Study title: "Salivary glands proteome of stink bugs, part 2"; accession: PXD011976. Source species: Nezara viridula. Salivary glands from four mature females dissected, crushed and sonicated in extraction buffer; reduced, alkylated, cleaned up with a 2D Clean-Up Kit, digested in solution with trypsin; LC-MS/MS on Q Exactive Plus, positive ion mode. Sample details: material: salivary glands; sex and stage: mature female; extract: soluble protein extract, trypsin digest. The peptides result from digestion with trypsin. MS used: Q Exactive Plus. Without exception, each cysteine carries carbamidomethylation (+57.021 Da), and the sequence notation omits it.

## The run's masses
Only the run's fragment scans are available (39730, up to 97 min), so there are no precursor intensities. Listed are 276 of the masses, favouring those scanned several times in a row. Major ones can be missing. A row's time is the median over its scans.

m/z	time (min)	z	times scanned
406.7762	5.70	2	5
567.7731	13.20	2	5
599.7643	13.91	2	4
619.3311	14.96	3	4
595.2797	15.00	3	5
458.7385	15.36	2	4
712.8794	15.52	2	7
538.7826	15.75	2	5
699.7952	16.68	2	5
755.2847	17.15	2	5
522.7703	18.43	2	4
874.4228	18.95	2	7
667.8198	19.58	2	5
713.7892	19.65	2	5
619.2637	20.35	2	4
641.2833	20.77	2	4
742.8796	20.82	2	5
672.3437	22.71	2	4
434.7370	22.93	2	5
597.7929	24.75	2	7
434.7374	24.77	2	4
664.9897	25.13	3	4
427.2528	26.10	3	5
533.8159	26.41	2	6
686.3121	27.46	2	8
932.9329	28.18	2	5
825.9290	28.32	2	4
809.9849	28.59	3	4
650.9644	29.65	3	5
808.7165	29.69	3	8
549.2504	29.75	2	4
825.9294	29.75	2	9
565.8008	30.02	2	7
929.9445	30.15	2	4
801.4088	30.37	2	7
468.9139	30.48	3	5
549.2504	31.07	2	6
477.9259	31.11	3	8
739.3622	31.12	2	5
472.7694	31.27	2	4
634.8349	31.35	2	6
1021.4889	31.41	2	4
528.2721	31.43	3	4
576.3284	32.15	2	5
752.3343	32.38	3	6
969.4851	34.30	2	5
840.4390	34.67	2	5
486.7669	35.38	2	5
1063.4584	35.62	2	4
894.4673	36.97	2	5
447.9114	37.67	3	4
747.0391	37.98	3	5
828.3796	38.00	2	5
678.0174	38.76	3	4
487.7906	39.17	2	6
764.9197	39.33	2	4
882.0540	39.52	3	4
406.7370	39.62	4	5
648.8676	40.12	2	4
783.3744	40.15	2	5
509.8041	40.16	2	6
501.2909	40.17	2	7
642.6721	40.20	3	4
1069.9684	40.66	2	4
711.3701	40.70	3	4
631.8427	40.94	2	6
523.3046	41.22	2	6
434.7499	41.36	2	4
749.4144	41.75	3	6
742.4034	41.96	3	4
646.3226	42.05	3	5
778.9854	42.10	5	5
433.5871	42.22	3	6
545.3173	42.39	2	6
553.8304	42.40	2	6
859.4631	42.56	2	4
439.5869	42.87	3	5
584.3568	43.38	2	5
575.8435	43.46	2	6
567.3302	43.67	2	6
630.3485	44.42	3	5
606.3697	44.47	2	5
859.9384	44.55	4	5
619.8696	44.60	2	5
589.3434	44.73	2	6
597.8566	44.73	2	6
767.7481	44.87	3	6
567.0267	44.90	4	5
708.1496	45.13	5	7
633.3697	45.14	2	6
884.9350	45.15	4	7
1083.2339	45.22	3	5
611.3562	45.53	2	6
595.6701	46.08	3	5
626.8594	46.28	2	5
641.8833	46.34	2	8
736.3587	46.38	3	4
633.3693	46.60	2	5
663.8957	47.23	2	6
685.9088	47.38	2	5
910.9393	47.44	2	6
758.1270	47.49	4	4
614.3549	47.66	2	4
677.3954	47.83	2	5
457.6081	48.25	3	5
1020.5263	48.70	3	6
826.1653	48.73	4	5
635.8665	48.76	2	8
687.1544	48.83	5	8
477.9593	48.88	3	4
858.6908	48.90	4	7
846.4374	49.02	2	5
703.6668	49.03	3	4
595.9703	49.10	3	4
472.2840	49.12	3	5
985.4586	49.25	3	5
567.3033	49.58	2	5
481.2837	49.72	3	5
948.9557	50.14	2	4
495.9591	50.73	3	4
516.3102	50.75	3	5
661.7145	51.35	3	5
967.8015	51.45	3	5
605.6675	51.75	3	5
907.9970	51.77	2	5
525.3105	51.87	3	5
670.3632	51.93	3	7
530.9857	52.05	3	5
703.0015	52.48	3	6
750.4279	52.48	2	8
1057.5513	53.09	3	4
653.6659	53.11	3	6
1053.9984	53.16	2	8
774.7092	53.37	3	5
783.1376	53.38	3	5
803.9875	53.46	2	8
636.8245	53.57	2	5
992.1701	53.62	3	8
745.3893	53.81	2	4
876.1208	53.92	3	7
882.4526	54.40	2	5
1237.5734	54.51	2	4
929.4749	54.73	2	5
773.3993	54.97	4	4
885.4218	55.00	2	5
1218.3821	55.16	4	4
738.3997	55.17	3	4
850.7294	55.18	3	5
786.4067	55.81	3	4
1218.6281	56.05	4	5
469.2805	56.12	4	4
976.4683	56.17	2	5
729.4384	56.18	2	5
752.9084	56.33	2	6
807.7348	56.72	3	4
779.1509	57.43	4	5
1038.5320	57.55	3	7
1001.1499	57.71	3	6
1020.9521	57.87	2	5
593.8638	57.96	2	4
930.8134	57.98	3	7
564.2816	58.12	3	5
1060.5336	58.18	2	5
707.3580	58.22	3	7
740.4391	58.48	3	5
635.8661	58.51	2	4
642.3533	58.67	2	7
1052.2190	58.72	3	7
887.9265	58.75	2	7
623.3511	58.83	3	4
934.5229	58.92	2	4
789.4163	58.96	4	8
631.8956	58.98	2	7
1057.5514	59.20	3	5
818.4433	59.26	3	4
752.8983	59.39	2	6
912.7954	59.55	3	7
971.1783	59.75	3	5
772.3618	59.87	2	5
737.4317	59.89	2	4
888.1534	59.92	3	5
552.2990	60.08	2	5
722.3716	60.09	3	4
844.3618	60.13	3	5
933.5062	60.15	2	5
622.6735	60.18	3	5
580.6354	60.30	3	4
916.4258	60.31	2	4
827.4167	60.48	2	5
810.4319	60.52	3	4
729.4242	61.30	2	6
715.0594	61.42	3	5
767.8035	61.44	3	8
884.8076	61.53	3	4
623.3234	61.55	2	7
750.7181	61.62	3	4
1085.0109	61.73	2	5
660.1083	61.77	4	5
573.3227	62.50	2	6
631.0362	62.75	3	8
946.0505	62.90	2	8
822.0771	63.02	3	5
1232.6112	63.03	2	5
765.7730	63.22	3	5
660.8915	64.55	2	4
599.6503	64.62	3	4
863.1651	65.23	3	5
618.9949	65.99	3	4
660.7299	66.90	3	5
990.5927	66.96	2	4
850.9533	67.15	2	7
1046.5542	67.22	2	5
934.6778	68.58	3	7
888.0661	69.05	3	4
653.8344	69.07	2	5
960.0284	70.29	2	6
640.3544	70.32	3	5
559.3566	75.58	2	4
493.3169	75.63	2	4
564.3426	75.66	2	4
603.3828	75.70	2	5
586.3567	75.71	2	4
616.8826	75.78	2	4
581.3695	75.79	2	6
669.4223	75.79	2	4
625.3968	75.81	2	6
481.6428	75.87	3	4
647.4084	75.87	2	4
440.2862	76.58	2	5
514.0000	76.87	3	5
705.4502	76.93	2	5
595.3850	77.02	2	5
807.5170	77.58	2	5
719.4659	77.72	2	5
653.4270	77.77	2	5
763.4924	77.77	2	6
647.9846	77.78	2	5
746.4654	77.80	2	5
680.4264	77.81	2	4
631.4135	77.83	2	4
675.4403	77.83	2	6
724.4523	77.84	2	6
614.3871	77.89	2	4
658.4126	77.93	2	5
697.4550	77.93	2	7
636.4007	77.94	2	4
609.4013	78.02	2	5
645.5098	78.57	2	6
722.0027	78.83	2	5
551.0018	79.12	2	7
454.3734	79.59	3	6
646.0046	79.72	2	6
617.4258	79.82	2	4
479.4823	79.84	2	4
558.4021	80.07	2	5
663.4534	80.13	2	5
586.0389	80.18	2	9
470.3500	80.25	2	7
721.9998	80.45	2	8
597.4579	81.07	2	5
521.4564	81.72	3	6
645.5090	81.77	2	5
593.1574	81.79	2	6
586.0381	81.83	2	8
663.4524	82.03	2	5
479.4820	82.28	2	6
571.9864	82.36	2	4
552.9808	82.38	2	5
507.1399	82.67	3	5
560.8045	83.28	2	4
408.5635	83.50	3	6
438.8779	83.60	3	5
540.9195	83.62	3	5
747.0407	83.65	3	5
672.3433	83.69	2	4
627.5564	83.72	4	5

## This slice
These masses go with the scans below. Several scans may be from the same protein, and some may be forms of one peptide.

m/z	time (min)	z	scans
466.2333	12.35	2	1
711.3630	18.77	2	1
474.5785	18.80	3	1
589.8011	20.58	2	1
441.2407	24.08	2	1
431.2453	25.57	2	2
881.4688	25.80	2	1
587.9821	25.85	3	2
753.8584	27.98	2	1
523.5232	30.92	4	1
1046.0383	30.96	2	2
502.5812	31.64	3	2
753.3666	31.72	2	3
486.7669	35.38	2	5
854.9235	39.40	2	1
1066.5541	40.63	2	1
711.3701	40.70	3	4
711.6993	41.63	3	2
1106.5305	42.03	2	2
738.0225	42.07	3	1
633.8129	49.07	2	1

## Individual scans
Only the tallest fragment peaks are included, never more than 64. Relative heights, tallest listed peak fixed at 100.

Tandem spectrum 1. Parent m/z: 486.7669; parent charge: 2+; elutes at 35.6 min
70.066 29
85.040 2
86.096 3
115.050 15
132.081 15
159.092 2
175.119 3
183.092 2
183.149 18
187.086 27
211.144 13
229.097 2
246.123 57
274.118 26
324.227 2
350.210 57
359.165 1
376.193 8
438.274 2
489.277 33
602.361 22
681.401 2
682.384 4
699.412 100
Match: SWPLLNSR
Probability: 99%
Protein: Peptidase S1 domain-containing protein (NEZAVI_LOCUS10082, A0A9P0HFB8)
Annotated peaks:
70.07	imm P
86.10	imm L/I
159.09	imm W
175.12	y1
183.15	int. PL-CO
211.14	int. PL
246.12	a2
274.12	b2
324.23	int. PLL
350.21	y6++
359.17	y3-NH3
376.19	y3
489.28	y4
602.36	y5
681.40	y6-H2O
682.38	y6-NH3
699.41	y6

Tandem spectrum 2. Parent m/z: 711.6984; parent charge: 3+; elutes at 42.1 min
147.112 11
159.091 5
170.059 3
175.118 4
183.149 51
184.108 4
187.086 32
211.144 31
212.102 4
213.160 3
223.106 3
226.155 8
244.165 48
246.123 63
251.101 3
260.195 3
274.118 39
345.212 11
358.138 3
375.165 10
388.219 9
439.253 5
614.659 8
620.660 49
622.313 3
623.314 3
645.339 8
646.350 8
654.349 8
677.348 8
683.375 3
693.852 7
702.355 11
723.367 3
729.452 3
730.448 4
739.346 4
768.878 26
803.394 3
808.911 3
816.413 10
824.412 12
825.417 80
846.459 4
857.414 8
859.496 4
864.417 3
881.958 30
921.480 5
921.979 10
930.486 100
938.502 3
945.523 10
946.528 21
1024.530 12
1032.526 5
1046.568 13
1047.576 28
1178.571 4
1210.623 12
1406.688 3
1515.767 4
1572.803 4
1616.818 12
Match: SWPLLN(deam)SRPTQICAYTPK
Probability: 90%
Protein: Peptidase S1 domain-containing protein (NEZAVI_LOCUS10082, A0A9P0HFB8)
Annotated peaks:
147.11	y1
159.09	imm W
183.15	int. PL-CO
211.14	int. PL
226.16	y2-H2O
244.17	y2
246.12	a2
274.12	b2
345.21	y3
439.25	int. PLLN(deam)
620.66	y16+++
702.36	y12-H2O++
739.35	y6
768.88	y13++
816.41	y14-H2O++
825.42	y14++
881.96	y15++
921.48	y16-H2O++
921.98	y16-NH3++
930.49	y16++

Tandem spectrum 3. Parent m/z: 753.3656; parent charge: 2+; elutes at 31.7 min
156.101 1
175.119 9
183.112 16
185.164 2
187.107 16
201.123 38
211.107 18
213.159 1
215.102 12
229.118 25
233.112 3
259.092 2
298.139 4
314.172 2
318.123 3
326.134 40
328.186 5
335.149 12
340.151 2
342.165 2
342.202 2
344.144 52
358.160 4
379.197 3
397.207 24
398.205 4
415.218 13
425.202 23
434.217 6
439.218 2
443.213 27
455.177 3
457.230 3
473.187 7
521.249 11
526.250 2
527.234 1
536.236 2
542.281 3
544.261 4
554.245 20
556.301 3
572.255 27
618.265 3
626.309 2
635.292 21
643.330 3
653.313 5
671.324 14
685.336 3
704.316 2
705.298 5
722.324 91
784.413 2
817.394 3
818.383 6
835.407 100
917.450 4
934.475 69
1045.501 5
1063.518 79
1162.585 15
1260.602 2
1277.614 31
Match: EVDVEVISNSVCR
Probability: 99%
Protein: Peptidase S1 domain-containing protein (NEZAVI_LOCUS10082, A0A9P0HFB8)
Annotated peaks:
175.12	y1
185.16	int. VI-CO
187.11	int. SV
201.12	a2
211.11	b2-H2O
213.16	int. VI
215.10	int. VD
229.12	b2
314.17	int. VDV
318.12	y2-NH3
326.13	b3-H2O
328.19	int. VEV
335.15	y2
342.20	int. EVI
344.14	b3
415.22	a4
425.20	b4-H2O
434.22	y3
443.21	b4
521.25	y4
544.26	a5
554.25	b5-H2O
572.26	b5
618.27	y5-NH3
635.29	y5
643.33	a6
653.31	b6-H2O
671.32	b6
704.32	y6-H2O
705.30	y6-NH3
722.32	y6
784.41	b7
817.39	y7-H2O
818.38	y7-NH3
835.41	y7
917.45	y8-NH3
934.48	y8
1045.50	y9-H2O
1063.52	y9
1162.59	y10
1277.61	y11

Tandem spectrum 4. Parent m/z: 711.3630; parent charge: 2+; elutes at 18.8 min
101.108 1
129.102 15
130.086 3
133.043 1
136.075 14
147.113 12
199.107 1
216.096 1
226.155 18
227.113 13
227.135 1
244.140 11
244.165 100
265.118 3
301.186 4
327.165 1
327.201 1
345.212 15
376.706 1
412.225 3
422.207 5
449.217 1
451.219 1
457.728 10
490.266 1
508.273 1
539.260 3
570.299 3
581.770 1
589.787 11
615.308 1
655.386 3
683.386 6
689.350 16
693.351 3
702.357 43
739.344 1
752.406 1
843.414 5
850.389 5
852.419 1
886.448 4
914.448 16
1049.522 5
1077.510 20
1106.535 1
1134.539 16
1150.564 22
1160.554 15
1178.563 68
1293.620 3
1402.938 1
Relative to scan 2, this peptide measures about 711.36 Da lighter. Recurring here: that scan's y1, y2, y3 and y6.
Match: SRPTQICAYTPK
Probability: 99%
Protein: Peptidase S1 domain-containing protein (NEZAVI_LOCUS10082, A0A9P0HFB8)
Annotated peaks:
101.11	imm K
129.10	y1-H2O
130.09	y1-NH3
133.04	imm C(cam)
136.08	imm Y
147.11	y1
199.11	int. PT
226.16	y2-H2O
227.11	b2-NH3
227.14	y2-NH3
244.14	b2
244.17	y2
265.12	int. YT
327.17	int. PTQ
327.20	y3-H2O
345.21	y3
422.21	b7++
449.22	b8-NH3++
457.73	b8++
490.27	y4-H2O
508.27	y4
539.26	b9++
570.30	b5
589.79	b10++
655.39	a6
683.39	b6
702.36	parent-H2O++
739.34	y6
843.41	b7
852.42	y7
914.45	b8
1049.52	a9
1077.51	b9
1150.56	a10
1160.55	b10-H2O
1178.56	b10

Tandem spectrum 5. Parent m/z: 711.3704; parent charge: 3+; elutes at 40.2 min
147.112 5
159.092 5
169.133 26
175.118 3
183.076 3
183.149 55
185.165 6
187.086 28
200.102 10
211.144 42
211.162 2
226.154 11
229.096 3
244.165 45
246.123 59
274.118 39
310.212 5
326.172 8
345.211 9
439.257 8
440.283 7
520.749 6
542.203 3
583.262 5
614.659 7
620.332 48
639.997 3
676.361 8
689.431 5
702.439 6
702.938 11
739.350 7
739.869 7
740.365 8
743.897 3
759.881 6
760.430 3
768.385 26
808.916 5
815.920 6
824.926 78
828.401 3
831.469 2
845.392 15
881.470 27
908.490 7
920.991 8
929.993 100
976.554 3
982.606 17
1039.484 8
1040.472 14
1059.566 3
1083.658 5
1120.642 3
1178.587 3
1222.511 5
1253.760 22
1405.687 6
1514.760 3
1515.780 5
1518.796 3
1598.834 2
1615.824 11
Against scan 2, this peptide measures about 0.98 Da lighter. Recurring here: scan 2's b2, y1, y2, y3 and y6. Moved by the same mass, divided by the ion's charge: that scan's y13++ to 768.39, y14++ to 824.93, y15++ to 881.47, y16++ to 929.99, y16+++ to 620.33.
Match: SWPLLNSRPTQICAYTPK
Probability: 99%
Protein: Peptidase S1 domain-containing protein (NEZAVI_LOCUS10082, A0A9P0HFB8)
Annotated peaks:
147.11	y1
159.09	imm W
183.15	int. PL-CO
211.14	int. PL
226.15	y2-H2O
244.17	y2
246.12	a2
274.12	b2
345.21	y3
620.33	y16+++
739.35	y6
768.39	y13++
815.92	y14-H2O++
824.93	y14++
881.47	y15++
920.99	y16-H2O++
929.99	y16++
1178.59	y10

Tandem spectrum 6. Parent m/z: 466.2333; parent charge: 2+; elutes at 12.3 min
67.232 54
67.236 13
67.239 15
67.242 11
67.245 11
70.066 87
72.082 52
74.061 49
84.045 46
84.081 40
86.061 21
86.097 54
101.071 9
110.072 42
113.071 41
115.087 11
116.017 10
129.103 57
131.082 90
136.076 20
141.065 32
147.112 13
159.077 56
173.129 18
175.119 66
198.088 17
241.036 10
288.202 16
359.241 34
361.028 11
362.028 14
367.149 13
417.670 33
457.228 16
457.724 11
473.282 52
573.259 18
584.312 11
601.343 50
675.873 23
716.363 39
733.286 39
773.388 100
Match: GTGDQNALR
Probability: 99%
Protein: Peptidase S1 domain-containing protein (NEZAVI_LOCUS10082, A0A9P0HFB8)
Annotated peaks:
74.06	imm T
84.05	imm Q-NH3
86.10	imm L/I
101.07	imm Q
131.08	a2
141.07	b2-H2O
159.08	b2
175.12	y1
198.09	b3-H2O
288.20	y2
359.24	y3
457.23	parent-H2O++
457.72	parent-NH3++
473.28	y4
584.31	y5-NH3
601.34	y5
716.36	y6
773.39	y7

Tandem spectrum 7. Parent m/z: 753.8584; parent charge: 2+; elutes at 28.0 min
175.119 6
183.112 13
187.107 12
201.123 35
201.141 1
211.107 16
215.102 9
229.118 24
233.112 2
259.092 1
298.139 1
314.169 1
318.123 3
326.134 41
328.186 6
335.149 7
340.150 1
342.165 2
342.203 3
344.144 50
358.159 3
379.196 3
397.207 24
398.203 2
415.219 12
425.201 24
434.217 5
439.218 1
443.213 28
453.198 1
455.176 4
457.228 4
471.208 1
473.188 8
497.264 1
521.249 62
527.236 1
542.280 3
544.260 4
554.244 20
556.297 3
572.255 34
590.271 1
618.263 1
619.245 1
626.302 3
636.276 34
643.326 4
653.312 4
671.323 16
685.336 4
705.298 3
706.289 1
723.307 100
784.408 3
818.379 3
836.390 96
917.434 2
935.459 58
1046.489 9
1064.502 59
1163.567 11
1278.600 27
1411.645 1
Relative to scan 3, this peptide measures about 0.99 Da heavier. Recurring here: that scan's b4, b5, b6, b7, y1, y2, y3 and y4. Shifted by that mass: that scan's y5 to 636.28, y6 to 723.31, y7 to 836.39, y8 to 935.46, y9 to 1064.50.
Match: EVDVEVISN(deam)SVCR
Probability: 99%
Protein: Peptidase S1 domain-containing protein (NEZAVI_LOCUS10082, A0A9P0HFB8)
Annotated peaks:
175.12	y1
187.11	int. SV
201.12	a2
211.11	b2-H2O
215.10	int. VD
229.12	b2
314.17	int. VDV
318.12	y2-NH3
326.13	b3-H2O
328.19	int. VEV
335.15	y2
342.20	int. EVI
344.14	b3
415.22	a4
425.20	b4-H2O
434.22	y3
443.21	b4
521.25	y4
544.26	a5
554.24	b5-H2O
572.26	b5
618.26	y5-H2O
619.25	y5-NH3
636.28	y5
643.33	a6
653.31	b6-H2O
671.32	b6
705.30	y6-H2O
723.31	y6
784.41	b7
818.38	y7-H2O
836.39	y7
935.46	y8
1046.49	y9-H2O
1064.50	y9
1163.57	y10
1278.60	y11

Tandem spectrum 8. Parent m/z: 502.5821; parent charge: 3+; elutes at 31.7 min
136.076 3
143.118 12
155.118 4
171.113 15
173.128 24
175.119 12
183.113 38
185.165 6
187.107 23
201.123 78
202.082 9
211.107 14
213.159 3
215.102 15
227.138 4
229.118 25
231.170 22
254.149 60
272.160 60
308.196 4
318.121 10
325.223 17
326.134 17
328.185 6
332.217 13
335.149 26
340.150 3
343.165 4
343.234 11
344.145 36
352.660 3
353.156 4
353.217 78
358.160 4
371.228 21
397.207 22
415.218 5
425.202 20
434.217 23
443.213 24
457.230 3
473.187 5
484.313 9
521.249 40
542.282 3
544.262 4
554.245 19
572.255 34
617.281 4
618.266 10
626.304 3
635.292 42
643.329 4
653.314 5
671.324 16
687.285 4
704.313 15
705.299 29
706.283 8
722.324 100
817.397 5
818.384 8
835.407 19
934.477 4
The same neutral mass as scan 3, at another charge and at about the same time. The peaks in common include that scan's y1, y2, y3, y4, y5, y6, y7 and y8.
Match: EVDVEVISNSVCR
Probability: 99%
Protein: Peptidase S1 domain-containing protein (NEZAVI_LOCUS10082, A0A9P0HFB8)
Annotated peaks:
175.12	y1
185.17	int. VI-CO
187.11	int. SV
201.12	a2
202.08	int. SN
211.11	b2-H2O
213.16	int. VI
215.10	int. VD
229.12	b2
318.12	y2-NH3
326.13	b3-H2O
328.19	int. VEV
335.15	y2
344.15	b3
352.66	y6-H2O++
353.16	y6-NH3++
415.22	a4
425.20	b4-H2O
434.22	y3
443.21	b4
521.25	y4
544.26	a5
554.25	b5-H2O
572.26	b5
617.28	y5-H2O
618.27	y5-NH3
635.29	y5
643.33	a6
653.31	b6-H2O
671.32	b6
704.31	y6-H2O
705.30	y6-NH3
722.32	y6
817.40	y7-H2O
818.38	y7-NH3
835.41	y7
934.48	y8

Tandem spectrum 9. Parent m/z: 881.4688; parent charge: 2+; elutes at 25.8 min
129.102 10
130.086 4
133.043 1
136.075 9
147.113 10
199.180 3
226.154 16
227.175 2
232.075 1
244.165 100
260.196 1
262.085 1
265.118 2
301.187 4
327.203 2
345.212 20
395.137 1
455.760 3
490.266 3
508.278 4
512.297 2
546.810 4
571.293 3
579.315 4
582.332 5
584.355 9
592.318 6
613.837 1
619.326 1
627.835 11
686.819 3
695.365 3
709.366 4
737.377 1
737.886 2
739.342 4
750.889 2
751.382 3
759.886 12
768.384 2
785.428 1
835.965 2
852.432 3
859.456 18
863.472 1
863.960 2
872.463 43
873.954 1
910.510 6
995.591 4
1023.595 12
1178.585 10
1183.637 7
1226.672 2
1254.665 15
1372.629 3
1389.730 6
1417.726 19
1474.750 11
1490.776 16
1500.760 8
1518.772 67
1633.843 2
Compared with scan 4, the neutral mass is about 340.21 Da heavier. The peaks in common include that scan's y1, y2, y3, y4, y6 and y7. Shifted by that mass, divided by the ion's charge: scan 4's b2 to 584.36 (b5 here), b5 to 910.51 (b8 here), b6 to 1023.60 (b9 here), b7 to 1183.64 (b10 here), b7++ to 592.32 (b10++ here).
Match: LLNSRPTQICAYTPK
Probability: 99%
Protein: Peptidase S1 domain-containing protein (NEZAVI_LOCUS10082, A0A9P0HFB8)
Annotated peaks:
129.10	y1-H2O
130.09	y1-NH3
133.04	imm C(cam)
136.08	imm Y
147.11	y1
199.18	a2
226.15	y2-H2O
227.18	b2
232.08	int. CA
244.17	y2
265.12	int. YT
327.20	y3-H2O
345.21	y3
395.14	int. CAY
455.76	b8++
490.27	y4-H2O
508.28	y4
512.30	b9++
579.32	y5
584.36	b5
592.32	b10++
619.33	b11-NH3++
627.84	b11++
709.37	b12++
739.34	y6
750.89	b13-H2O++
751.38	b13-NH3++
759.89	b13++
768.38	y13++
852.43	y7
872.46	parent-H2O++
910.51	b8
1023.60	b9
1178.59	y10
1183.64	b10
1226.67	a11
1254.67	b11
1389.73	a12
1417.73	b12
1490.78	a13
1500.76	b13-H2O
1518.77	b13

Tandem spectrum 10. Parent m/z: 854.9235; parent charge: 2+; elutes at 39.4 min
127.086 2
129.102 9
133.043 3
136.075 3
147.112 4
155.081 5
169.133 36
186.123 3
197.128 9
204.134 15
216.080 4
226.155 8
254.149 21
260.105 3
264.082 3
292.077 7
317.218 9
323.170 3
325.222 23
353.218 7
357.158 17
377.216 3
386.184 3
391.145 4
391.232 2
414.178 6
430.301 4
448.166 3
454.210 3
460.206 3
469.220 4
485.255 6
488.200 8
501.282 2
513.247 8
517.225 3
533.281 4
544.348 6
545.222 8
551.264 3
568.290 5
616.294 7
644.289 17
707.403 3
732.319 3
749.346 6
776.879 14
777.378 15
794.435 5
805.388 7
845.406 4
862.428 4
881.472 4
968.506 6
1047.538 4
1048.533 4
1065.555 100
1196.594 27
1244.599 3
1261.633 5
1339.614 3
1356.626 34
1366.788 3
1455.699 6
Match: VGPVCMPSSSYNLLGK
Probability: 99%
Protein: Peptidase S1 domain-containing protein (NEZAVI_LOCUS10082, A0A9P0HFB8)
Annotated peaks:
127.09	int. GP-CO
129.10	a2
133.04	imm C(cam)
136.08	imm Y
147.11	y1
155.08	int. GP
169.13	int. PV-CO
186.12	y2-H2O
197.13	int. PV
204.13	y2
226.16	a3
254.15	b3
260.11	int. VC
264.08	int. CM-CO
292.08	int. CM
317.22	y3
325.22	a4
353.22	b4
357.16	int. PVC
391.15	int. VCM
414.18	int. GPVC
430.30	y4
485.26	a5
488.20	int. PVCM
513.25	b5
533.28	y10++
544.35	y5
616.29	a6
644.29	b6
707.40	y6
776.88	y14++
777.38	y14++ M+1
794.44	y7
805.39	y15++
881.47	y8
968.51	y9
1047.54	y10-H2O
1048.53	y10-NH3
1065.56	y10
1196.59	y11
1356.63	y12
1455.70	y13

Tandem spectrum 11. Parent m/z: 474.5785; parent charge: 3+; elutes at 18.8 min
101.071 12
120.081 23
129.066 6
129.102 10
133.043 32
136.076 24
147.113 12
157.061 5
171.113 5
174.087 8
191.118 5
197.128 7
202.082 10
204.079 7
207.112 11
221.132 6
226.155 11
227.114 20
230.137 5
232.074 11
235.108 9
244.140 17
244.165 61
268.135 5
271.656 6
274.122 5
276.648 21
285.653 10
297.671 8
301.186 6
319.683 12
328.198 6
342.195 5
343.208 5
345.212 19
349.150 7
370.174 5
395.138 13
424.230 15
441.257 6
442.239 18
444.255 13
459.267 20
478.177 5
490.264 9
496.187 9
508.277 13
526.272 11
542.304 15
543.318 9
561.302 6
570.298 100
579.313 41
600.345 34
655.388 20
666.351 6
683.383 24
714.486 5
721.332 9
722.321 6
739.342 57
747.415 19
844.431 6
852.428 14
The same neutral mass as scan 4, in a different charge state and at about the same time. Recurring here: scan 4's b5, b6, y1, y2, y3, y4, y6 and y7.
Match: SRPTQICAYTPK
Probability: 99%
Protein: Peptidase S1 domain-containing protein (NEZAVI_LOCUS10082, A0A9P0HFB8)
Annotated peaks:
101.07	imm Q
129.10	y1-H2O
133.04	imm C(cam)
136.08	imm Y
147.11	y1
204.08	int. CA-CO
207.11	int. AY-CO
226.16	y2-H2O
227.11	b2-NH3
232.07	int. CA
235.11	int. AY
244.14	b2
244.17	y2
274.12	int. IC
276.65	b5-H2O++
285.65	b5++
342.20	b6++
345.21	y3
370.17	y6++
395.14	int. CAY
424.23	b4-H2O
442.24	b4
490.26	y4-H2O
496.19	int. CAYT
508.28	y4
542.30	a5
561.30	y5-H2O
570.30	b5
579.31	y5
655.39	a6
666.35	b6-NH3
683.38	b6
721.33	y6-H2O
722.32	y6-NH3
739.34	y6
852.43	y7

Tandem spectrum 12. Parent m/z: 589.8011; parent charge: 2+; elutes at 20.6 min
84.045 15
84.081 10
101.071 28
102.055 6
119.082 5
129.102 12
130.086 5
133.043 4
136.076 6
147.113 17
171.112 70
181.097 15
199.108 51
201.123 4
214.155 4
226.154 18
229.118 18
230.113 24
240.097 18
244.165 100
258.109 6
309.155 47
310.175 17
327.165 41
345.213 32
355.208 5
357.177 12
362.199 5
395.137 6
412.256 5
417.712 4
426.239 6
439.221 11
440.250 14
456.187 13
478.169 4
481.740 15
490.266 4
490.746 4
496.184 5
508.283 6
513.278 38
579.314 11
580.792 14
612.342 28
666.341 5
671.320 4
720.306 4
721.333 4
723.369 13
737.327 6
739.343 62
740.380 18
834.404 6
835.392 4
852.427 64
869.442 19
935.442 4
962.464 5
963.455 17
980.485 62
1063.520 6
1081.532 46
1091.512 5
Against scan 4, this peptide measures about 243.12 Da lighter. Shared peaks include that scan's y1, y2, y3, y6 and y7. Shifted by that mass: that scan's b6 to 440.25 (b4 here), b8 to 671.32 (b6 here).
Match: PTQICAYTPK
Probability: 90%
Protein: Peptidase S1 domain-containing protein (NEZAVI_LOCUS10082, A0A9P0HFB8)
Annotated peaks:
84.05	imm Q-NH3
84.08	imm K-NH3
101.07	imm Q
129.10	y1-H2O
130.09	y1-NH3
133.04	imm C(cam)
136.08	imm Y
147.11	y1
171.11	a2
181.10	b2-H2O
199.11	b2
226.15	y2-H2O
230.11	int. TQ
244.17	y2
309.16	b3-H2O
327.17	b3
345.21	y3
395.14	int. CAY
412.26	a4
417.71	y7-H2O++
440.25	b4
481.74	y8-H2O++
490.27	y4-H2O
490.75	y8++
496.18	int. CAYT
579.31	y5
580.79	parent-H2O++
671.32	b6
721.33	y6-H2O
739.34	y6
852.43	y7
963.46	y8-NH3
980.49	y8
1063.52	y9-H2O
1081.53	y9

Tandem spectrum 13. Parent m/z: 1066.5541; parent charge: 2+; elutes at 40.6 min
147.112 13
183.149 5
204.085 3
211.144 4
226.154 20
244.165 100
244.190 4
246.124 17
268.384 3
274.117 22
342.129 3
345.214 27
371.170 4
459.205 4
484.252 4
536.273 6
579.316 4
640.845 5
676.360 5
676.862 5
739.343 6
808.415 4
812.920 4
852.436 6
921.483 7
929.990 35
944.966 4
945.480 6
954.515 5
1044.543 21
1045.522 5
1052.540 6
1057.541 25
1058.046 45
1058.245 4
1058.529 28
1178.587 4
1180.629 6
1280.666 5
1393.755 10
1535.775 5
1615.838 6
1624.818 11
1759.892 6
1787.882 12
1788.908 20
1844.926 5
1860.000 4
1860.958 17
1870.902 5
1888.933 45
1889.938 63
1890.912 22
The same neutral mass as scan 5, at another charge and at about the same time. Recurring here: scan 5's b2, y1, y2, y3, y6, y10 and y16++.
Match: SWPLLNSRPTQICAYTPK
Probability: 99%
Protein: Peptidase S1 domain-containing protein (NEZAVI_LOCUS10082, A0A9P0HFB8)
Annotated peaks:
147.11	y1
183.15	int. PL-CO
211.14	int. PL
226.15	y2-H2O
244.17	y2
246.12	a2
274.12	b2
345.21	y3
371.17	b3
484.25	b4
579.32	y5
640.85	b11++
739.34	y6
812.92	b14++
852.44	y7
921.48	y16-NH3++
929.99	y16++
944.97	b16++
954.52	b8
1057.54	parent-H2O++
1058.05	parent-NH3++
1178.59	y10
1280.67	b11
1393.76	b12
1535.78	y13
1624.82	b14
1759.89	a15
1787.88	b15
1870.90	b16-H2O
1888.93	b16
1889.94	b16 M+1

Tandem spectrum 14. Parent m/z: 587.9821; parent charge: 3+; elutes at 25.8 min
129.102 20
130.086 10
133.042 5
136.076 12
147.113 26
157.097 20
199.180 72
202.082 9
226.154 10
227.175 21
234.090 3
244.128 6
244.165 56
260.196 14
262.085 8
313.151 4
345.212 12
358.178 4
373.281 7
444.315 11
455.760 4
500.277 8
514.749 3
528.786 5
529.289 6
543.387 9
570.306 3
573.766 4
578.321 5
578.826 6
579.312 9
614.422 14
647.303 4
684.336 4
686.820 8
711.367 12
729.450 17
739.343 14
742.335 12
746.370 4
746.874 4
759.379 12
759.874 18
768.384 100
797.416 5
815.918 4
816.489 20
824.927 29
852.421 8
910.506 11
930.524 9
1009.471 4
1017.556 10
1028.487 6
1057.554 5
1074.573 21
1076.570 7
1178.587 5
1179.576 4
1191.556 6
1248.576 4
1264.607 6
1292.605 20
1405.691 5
The same neutral mass as scan 9, in a different charge state and at about the same time. Recurring here: scan 9's y1, y2, y3, y5, y6, y7, y10 and y13++.
Match: LLNSRPTQICAYTPK
Probability: 99%
Protein: Peptidase S1 domain-containing protein (NEZAVI_LOCUS10082, A0A9P0HFB8)
Annotated peaks:
129.10	y1-H2O
130.09	y1-NH3
133.04	imm C(cam)
136.08	imm Y
147.11	y1
199.18	a2
202.08	int. NS
226.15	y2-H2O
227.18	b2
244.17	y2
345.21	y3
455.76	b8++
579.31	y5
711.37	y12++
739.34	y6
759.38	y13-H2O++
759.87	y13-NH3++
768.38	y13++
815.92	y14-H2O++
824.93	y14++
852.42	y7
910.51	b8
1178.59	y10

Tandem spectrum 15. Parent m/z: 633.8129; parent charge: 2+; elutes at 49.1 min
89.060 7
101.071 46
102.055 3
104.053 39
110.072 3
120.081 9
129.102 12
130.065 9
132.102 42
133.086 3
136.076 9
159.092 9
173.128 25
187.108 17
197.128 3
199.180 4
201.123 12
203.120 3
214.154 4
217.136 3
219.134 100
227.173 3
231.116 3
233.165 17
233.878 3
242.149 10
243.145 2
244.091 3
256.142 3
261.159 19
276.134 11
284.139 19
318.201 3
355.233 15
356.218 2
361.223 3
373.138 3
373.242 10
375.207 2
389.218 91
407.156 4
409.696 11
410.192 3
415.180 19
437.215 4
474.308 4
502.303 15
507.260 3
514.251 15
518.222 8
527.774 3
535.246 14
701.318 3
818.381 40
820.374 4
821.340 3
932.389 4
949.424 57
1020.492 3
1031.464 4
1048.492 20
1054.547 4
Match: KNEYPWMVSL
Probability: 99%
Protein: Peptidase S1 domain-containing protein (NEZAVI_LOCUS10082, A0A9P0HFB8)
Annotated peaks:
102.06	imm E
104.05	imm M
132.10	y1
136.08	imm Y
159.09	imm W
187.11	int. VS
201.12	y2-H2O
203.12	int. MV-CO
219.13	y2
231.12	int. MV
243.15	b2
244.09	int. NE
256.14	int. PW-CO
284.14	int. PW
318.20	y3
407.16	int. NEY
409.70	b6++
415.18	int. PWM
507.26	a4
514.25	int. PWMV
518.22	b4-NH3
535.25	b4
818.38	b6
932.39	b7-NH3
949.42	b7
1020.49	a8
1031.46	b8-NH3
1048.49	b8

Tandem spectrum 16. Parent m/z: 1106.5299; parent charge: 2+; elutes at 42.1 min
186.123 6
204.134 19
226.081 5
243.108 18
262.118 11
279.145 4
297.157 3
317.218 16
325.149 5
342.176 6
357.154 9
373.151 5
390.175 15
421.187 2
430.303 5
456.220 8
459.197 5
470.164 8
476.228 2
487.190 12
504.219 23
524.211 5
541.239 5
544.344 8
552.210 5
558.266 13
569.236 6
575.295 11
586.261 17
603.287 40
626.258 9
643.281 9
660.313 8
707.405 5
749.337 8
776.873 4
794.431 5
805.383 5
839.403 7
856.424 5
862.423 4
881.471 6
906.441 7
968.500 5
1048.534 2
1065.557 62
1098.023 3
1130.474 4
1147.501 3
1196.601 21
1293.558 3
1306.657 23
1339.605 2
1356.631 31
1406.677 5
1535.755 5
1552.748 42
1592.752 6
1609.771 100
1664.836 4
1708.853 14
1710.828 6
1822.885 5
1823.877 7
Compared with scan 10, the neutral mass is about 503.21 Da heavier. Shared peaks include scan 10's y7, y8, y9, y10, y11, y12, y14++ and y15++. Moved by the same mass: that scan's b4 to 856.42 (b8 here), b6 to 1147.50 (b10 here).
Match: FNQNVGPVCMPSSSYNLLGK
Probability: 99%
Protein: Peptidase S1 domain-containing protein (NEZAVI_LOCUS10082, A0A9P0HFB8)
Annotated peaks:
186.12	y2-H2O
204.13	y2
243.11	int. NQ
262.12	b2
317.22	y3
342.18	int. QNV
373.15	b3-NH3
390.18	b3
430.30	y4
456.22	int. NQNV
476.23	a4
487.19	b4-NH3
504.22	b4
544.34	y5
575.30	a5
586.26	b5-NH3
603.29	b5
643.28	b6-NH3
660.31	b6
707.41	y6
776.87	y14++
794.43	y7
805.38	y15++
839.40	b8-NH3
856.42	b8
881.47	y8
968.50	y9
1048.53	y10-NH3
1065.56	y10
1098.02	parent-NH3++
1130.47	b10-NH3
1147.50	b10
1196.60	y11
1339.61	y12-NH3
1356.63	y12
1552.75	y14
1592.75	y15-NH3
1609.77	y15
1708.85	y16
1822.89	y17
1823.88	y17 M+1

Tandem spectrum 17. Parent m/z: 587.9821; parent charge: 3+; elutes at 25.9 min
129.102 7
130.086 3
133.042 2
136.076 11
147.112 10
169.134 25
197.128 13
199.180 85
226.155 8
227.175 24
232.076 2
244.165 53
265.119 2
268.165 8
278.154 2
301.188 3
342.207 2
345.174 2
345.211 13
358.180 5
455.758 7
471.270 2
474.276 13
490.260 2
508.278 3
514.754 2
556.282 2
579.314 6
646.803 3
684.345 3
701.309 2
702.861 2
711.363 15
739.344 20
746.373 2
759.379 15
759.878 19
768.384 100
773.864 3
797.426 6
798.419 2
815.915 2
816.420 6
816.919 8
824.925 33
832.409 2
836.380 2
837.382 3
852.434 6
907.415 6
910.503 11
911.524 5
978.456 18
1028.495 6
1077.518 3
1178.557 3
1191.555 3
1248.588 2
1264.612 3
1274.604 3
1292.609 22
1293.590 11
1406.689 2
The same precursor as scan 14 and at about the same time. Recurring here: scan 14's y2, y3, y5, y6, y7, y12++, y13++ and y14++.
Match: LLNSRPTQICAYTPK
Probability: 99%
Protein: Peptidase S1 domain-containing protein (NEZAVI_LOCUS10082, A0A9P0HFB8)
Annotated peaks:
129.10	y1-H2O
130.09	y1-NH3
133.04	imm C(cam)
136.08	imm Y
147.11	y1
199.18	a2
226.16	y2-H2O
227.18	b2
232.08	int. CA
244.17	y2
265.12	int. YT
345.21	y3
358.18	int. NSR
455.76	b8++
471.27	int. LNSR
490.26	y4-H2O
508.28	y4
579.31	y5
711.36	y12++
739.34	y6
759.38	y13-H2O++
759.88	y13-H2O++ M+1
768.38	y13++
815.92	y14-H2O++
816.42	y14-NH3++
816.92	y14-NH3++ M+1
824.93	y14++
852.43	y7
910.50	b8

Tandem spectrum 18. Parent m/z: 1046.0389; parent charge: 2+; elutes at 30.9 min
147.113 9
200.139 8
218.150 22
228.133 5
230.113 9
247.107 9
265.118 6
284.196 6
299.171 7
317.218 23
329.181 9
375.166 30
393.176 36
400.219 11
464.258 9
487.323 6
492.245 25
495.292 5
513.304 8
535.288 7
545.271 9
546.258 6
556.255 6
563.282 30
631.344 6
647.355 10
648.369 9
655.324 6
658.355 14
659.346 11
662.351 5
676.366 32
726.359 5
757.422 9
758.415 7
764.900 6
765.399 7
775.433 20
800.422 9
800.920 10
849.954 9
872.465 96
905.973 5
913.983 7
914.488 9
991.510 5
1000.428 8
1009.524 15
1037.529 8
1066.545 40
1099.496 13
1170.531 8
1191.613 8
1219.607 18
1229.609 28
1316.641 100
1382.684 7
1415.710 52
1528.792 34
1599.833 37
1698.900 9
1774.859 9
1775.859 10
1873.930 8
Match: YTQVALVSYGHPQCGIVAK
Probability: 99%
Protein: Peptidase S1 domain-containing protein (NEZAVI_LOCUS10082, A0A9P0HFB8)
Annotated peaks:
147.11	y1
200.14	y2-H2O
218.15	y2
228.13	int. QV
230.11	int. TQ
247.11	b2-H2O
265.12	b2
284.20	int. VAL
299.17	int. QVA
317.22	y3
329.18	int. TQV
375.17	b3-H2O
393.18	b3
400.22	int. TQVA
487.32	y5
492.25	b4
535.29	a5
545.27	b5-H2O
546.26	b5-NH3
556.26	int. PQCGI
563.28	b5
647.36	y6
648.37	a6
655.32	int. PQCGIV
658.36	b6-H2O
676.37	b6
757.42	b7-H2O
758.42	b7-NH3
764.90	y14++
765.40	y14++ M+1
775.43	b7
800.42	y15++
800.92	y15++ M+1
849.95	y16++
872.47	y8
913.98	y17++
914.49	y17++ M+1
1009.52	y9
1037.53	parent-NH3++
1066.55	y10
1191.61	a11
1219.61	b11
1229.61	y11
1415.71	y13
1528.79	y14
1599.83	y15
1698.90	y16
1774.86	b16
1775.86	b16 M+1
1873.93	b17

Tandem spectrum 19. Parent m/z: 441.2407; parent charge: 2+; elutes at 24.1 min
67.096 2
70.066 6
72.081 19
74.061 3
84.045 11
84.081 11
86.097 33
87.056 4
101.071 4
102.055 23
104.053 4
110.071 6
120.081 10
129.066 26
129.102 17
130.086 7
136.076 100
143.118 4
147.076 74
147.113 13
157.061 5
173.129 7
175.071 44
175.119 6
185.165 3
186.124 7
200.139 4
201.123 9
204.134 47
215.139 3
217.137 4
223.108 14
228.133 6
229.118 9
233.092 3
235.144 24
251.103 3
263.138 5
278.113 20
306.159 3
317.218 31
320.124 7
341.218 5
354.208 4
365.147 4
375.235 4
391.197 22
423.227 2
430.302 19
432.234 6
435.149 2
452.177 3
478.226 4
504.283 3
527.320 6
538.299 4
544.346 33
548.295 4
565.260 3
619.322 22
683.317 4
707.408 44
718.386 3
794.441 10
Compared with scan 10, the neutral mass is about 827.37 Da lighter. The peaks in common include that scan's y1, y2, y3, y4, y5, y6 and y7.
Match: SSYNLLGK
Probability: 99%
Protein: Peptidase S1 domain-containing protein (NEZAVI_LOCUS10082, A0A9P0HFB8)
Annotated peaks:
84.08	imm K-NH3
86.10	imm L/I
87.06	imm N
129.10	y1-H2O
130.09	y1-NH3
136.08	imm Y
147.08	a2
147.11	y1
157.06	b2-H2O
175.07	b2
186.12	y2-H2O
200.14	int. NL-CO
204.13	y2
223.11	int. SY-CO
228.13	int. NL
233.09	int. SY-H2O
251.10	int. SY
278.11	int. YN
317.22	y3
320.12	b3-H2O
341.22	int. NLL
354.21	y6++
365.15	int. SYN
391.20	int. YNL
430.30	y4
432.23	parent-H2O++
435.15	b4-NH3
452.18	b4
478.23	int. SYNL
504.28	int. YNLL
527.32	y5-NH3
544.35	y5
565.26	b5
707.41	y6
794.44	y7

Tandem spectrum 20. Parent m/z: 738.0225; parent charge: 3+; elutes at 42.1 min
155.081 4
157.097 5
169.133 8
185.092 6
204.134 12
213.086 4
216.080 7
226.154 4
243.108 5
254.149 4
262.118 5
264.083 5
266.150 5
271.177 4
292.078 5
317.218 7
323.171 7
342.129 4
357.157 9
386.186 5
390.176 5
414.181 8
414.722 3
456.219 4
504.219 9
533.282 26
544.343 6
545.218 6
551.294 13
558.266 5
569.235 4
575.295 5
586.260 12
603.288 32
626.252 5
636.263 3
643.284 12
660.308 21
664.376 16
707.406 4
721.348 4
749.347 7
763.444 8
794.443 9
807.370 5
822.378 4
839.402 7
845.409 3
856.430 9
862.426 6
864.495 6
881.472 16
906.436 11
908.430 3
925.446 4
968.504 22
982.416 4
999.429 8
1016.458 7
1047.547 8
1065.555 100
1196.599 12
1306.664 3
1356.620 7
Same neutral mass as scan 16, at another charge and at about the same time. Recurring here: scan 16's y5, y6, y7, y8, y9, y10, y11 and y12.
Match: FNQNVGPVCMPSSSYNLLGK
Probability: 99%
Protein: Peptidase S1 domain-containing protein (NEZAVI_LOCUS10082, A0A9P0HFB8)
Annotated peaks:
155.08	int. GP
157.10	int. VG
185.09	int. PS
204.13	y2
243.11	int. NQ
254.15	int. VGP
262.12	b2
264.08	int. CM-CO
292.08	int. CM
317.22	y3
357.16	int. PVC
390.18	b3
414.18	int. GPVC
456.22	int. NQNV
504.22	b4
533.28	y10++
544.34	y5
575.30	a5
586.26	b5-NH3
603.29	b5
636.26	int. PSSSYN
643.28	b6-NH3
660.31	b6
707.41	y6
794.44	y7
839.40	b8-NH3
856.43	b8
881.47	y8
968.50	y9
999.43	b9-NH3
1016.46	b9
1047.55	y10-H2O
1065.56	y10
1196.60	y11
1356.62	y12

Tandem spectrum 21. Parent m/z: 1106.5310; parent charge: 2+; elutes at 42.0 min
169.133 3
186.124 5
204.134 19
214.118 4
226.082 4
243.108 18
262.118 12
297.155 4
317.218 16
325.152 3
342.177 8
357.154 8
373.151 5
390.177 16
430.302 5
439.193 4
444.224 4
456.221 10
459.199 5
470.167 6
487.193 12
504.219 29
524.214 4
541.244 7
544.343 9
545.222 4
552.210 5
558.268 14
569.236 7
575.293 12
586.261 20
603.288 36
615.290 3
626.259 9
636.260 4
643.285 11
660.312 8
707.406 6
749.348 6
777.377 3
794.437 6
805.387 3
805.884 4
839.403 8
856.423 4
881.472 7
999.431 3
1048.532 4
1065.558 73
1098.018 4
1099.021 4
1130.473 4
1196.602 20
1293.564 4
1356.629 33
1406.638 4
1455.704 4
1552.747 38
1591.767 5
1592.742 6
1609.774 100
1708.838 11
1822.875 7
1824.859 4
Same neutral mass as scan 20, in a different charge state and at about the same time. The peaks in common include scan 20's y3, y5, y6, y7, y8, y10, y11 and y12.
Match: FNQNVGPVCMPSSSYNLLGK
Probability: 99%
Protein: Peptidase S1 domain-containing protein (NEZAVI_LOCUS10082, A0A9P0HFB8)
Annotated peaks:
186.12	y2-H2O
204.13	y2
214.12	int. NV
243.11	int. NQ
262.12	b2
317.22	y3
342.18	int. QNV
357.15	int. NQN
373.15	b3-NH3
390.18	b3
430.30	y4
456.22	int. NQNV
487.19	b4-NH3
504.22	b4
544.34	y5
575.29	a5
586.26	b5-NH3
603.29	b5
636.26	int. PSSSYN
643.29	b6-NH3
660.31	b6
707.41	y6
794.44	y7
805.39	y15++
805.88	y15++ M+1
839.40	b8-NH3
856.42	b8
881.47	y8
999.43	b9-NH3
1048.53	y10-NH3
1065.56	y10
1098.02	parent-NH3++
1130.47	b10-NH3
1196.60	y11
1356.63	y12
1455.70	y13
1552.75	y14
1591.77	y15-H2O
1592.74	y15-NH3
1609.77	y15
1708.84	y16
1822.88	y17

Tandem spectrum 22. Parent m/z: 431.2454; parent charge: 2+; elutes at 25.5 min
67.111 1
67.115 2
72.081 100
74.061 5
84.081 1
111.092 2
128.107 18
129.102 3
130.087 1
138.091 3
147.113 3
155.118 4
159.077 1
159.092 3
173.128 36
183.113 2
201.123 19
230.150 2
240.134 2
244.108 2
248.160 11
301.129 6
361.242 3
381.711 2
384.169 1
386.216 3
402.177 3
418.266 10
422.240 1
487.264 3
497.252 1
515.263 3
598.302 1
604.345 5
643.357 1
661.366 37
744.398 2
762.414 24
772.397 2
Match: VTGWGLTK
Probability: 99%
Protein: Peptidase S1 domain-containing protein (NEZAVI_LOCUS10082, A0A9P0HFB8)
Annotated peaks:
72.08	imm V
74.06	imm T
84.08	imm K-NH3
129.10	y1-H2O
130.09	y1-NH3
147.11	y1
159.08	int. TG
159.09	imm W
173.13	a2
183.11	b2-H2O
201.12	b2
230.15	a3
240.13	b3-H2O
244.11	int. GW
248.16	y2
301.13	int. GWG
361.24	y3
381.71	y7++
402.18	int. TGWG
418.27	y4
422.24	parent-H2O++
604.35	y5
643.36	y6-H2O
661.37	y6
744.40	y7-H2O
762.41	y7

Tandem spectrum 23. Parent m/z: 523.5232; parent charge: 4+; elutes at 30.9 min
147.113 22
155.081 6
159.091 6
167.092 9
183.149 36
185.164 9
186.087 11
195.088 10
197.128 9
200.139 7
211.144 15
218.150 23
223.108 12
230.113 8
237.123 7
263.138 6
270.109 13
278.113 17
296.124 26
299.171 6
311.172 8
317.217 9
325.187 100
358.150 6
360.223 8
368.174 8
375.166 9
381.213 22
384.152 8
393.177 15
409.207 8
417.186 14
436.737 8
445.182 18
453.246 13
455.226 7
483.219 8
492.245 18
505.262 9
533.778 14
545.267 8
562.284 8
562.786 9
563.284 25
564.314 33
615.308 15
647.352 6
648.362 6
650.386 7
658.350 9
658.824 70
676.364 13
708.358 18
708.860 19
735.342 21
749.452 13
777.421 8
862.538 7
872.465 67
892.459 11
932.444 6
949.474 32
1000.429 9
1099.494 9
The same neutral mass as scan 18, at another charge and at about the same time. Recurring here: scan 18's b4, b5, b6, y1, y2, y3, y6 and y8.
Match: YTQVALVSYGHPQCGIVAK
Probability: 99%
Protein: Peptidase S1 domain-containing protein (NEZAVI_LOCUS10082, A0A9P0HFB8)
Annotated peaks:
147.11	y1
200.14	y2-H2O
218.15	y2
237.12	a2
299.17	int. QVA
317.22	y3
358.15	int. YGH
375.17	b3-H2O
393.18	b3
436.74	y8++
445.18	int. SYGH
492.25	b4
505.26	y9++
533.78	y10++
545.27	b5-H2O
563.28	b5
615.31	y11++
647.35	y6
658.35	b6-H2O
676.36	b6
708.36	y13++
708.86	y13++ M+1
872.47	y8

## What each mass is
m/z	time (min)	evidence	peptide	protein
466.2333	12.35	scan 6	GTGDQNALR	Peptidase S1 domain-containing protein (A0A9P0HFB8)
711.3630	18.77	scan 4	SRPTQICAYTPK	Peptidase S1 domain-containing protein (A0A9P0HFB8)
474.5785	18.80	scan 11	SRPTQICAYTPK	Peptidase S1 domain-containing protein (A0A9P0HFB8)
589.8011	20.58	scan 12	PTQICAYTPK	Peptidase S1 domain-containing protein (A0A9P0HFB8)
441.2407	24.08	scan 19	SSYNLLGK	Peptidase S1 domain-containing protein (A0A9P0HFB8)
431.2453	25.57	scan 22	VTGWGLTK	Peptidase S1 domain-containing protein (A0A9P0HFB8)
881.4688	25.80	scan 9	LLNSRPTQICAYTPK	Peptidase S1 domain-containing protein (A0A9P0HFB8)
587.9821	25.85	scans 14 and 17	LLNSRPTQICAYTPK	Peptidase S1 domain-containing protein (A0A9P0HFB8)
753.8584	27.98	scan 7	EVDVEVISN(deam)SVCR	Peptidase S1 domain-containing protein (A0A9P0HFB8)
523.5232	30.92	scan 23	YTQVALVSYGHPQCGIVAK	Peptidase S1 domain-containing protein (A0A9P0HFB8)
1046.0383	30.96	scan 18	YTQVALVSYGHPQCGIVAK	Peptidase S1 domain-containing protein (A0A9P0HFB8)
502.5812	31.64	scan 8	EVDVEVISNSVCR	Peptidase S1 domain-containing protein (A0A9P0HFB8)
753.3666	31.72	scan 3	EVDVEVISNSVCR	Peptidase S1 domain-containing protein (A0A9P0HFB8)
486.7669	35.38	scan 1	SWPLLNSR	Peptidase S1 domain-containing protein (A0A9P0HFB8)
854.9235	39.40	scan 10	VGPVCMPSSSYNLLGK	Peptidase S1 domain-containing protein (A0A9P0HFB8)
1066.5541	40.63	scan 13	SWPLLNSRPTQICAYTPK	Peptidase S1 domain-containing protein (A0A9P0HFB8)
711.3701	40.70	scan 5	SWPLLNSRPTQICAYTPK	Peptidase S1 domain-containing protein (A0A9P0HFB8)
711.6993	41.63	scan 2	SWPLLN(deam)SRPTQICAYTPK	Peptidase S1 domain-containing protein (A0A9P0HFB8)
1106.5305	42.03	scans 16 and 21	FNQNVGPVCMPSSSYNLLGK	Peptidase S1 domain-containing protein (A0A9P0HFB8)
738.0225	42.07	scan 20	FNQNVGPVCMPSSSYNLLGK	Peptidase S1 domain-containing protein (A0A9P0HFB8)
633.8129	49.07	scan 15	KNEYPWMVSL	Peptidase S1 domain-containing protein (A0A9P0HFB8)

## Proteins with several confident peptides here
- Scans 1, 2, 3, 4, 5, 6, 7, 8, 9, 10, 11, 12, 13, 14, 15, 16, 17, 18, 19, 20, 21, 22 and 23: 13 peptides of Peptidase S1 domain-containing protein (NEZAVI_LOCUS10082, A0A9P0HFB8). These scans cover residues 45-54, 135-154, 158-187, 189-206 and 250-268 of its 560 residues.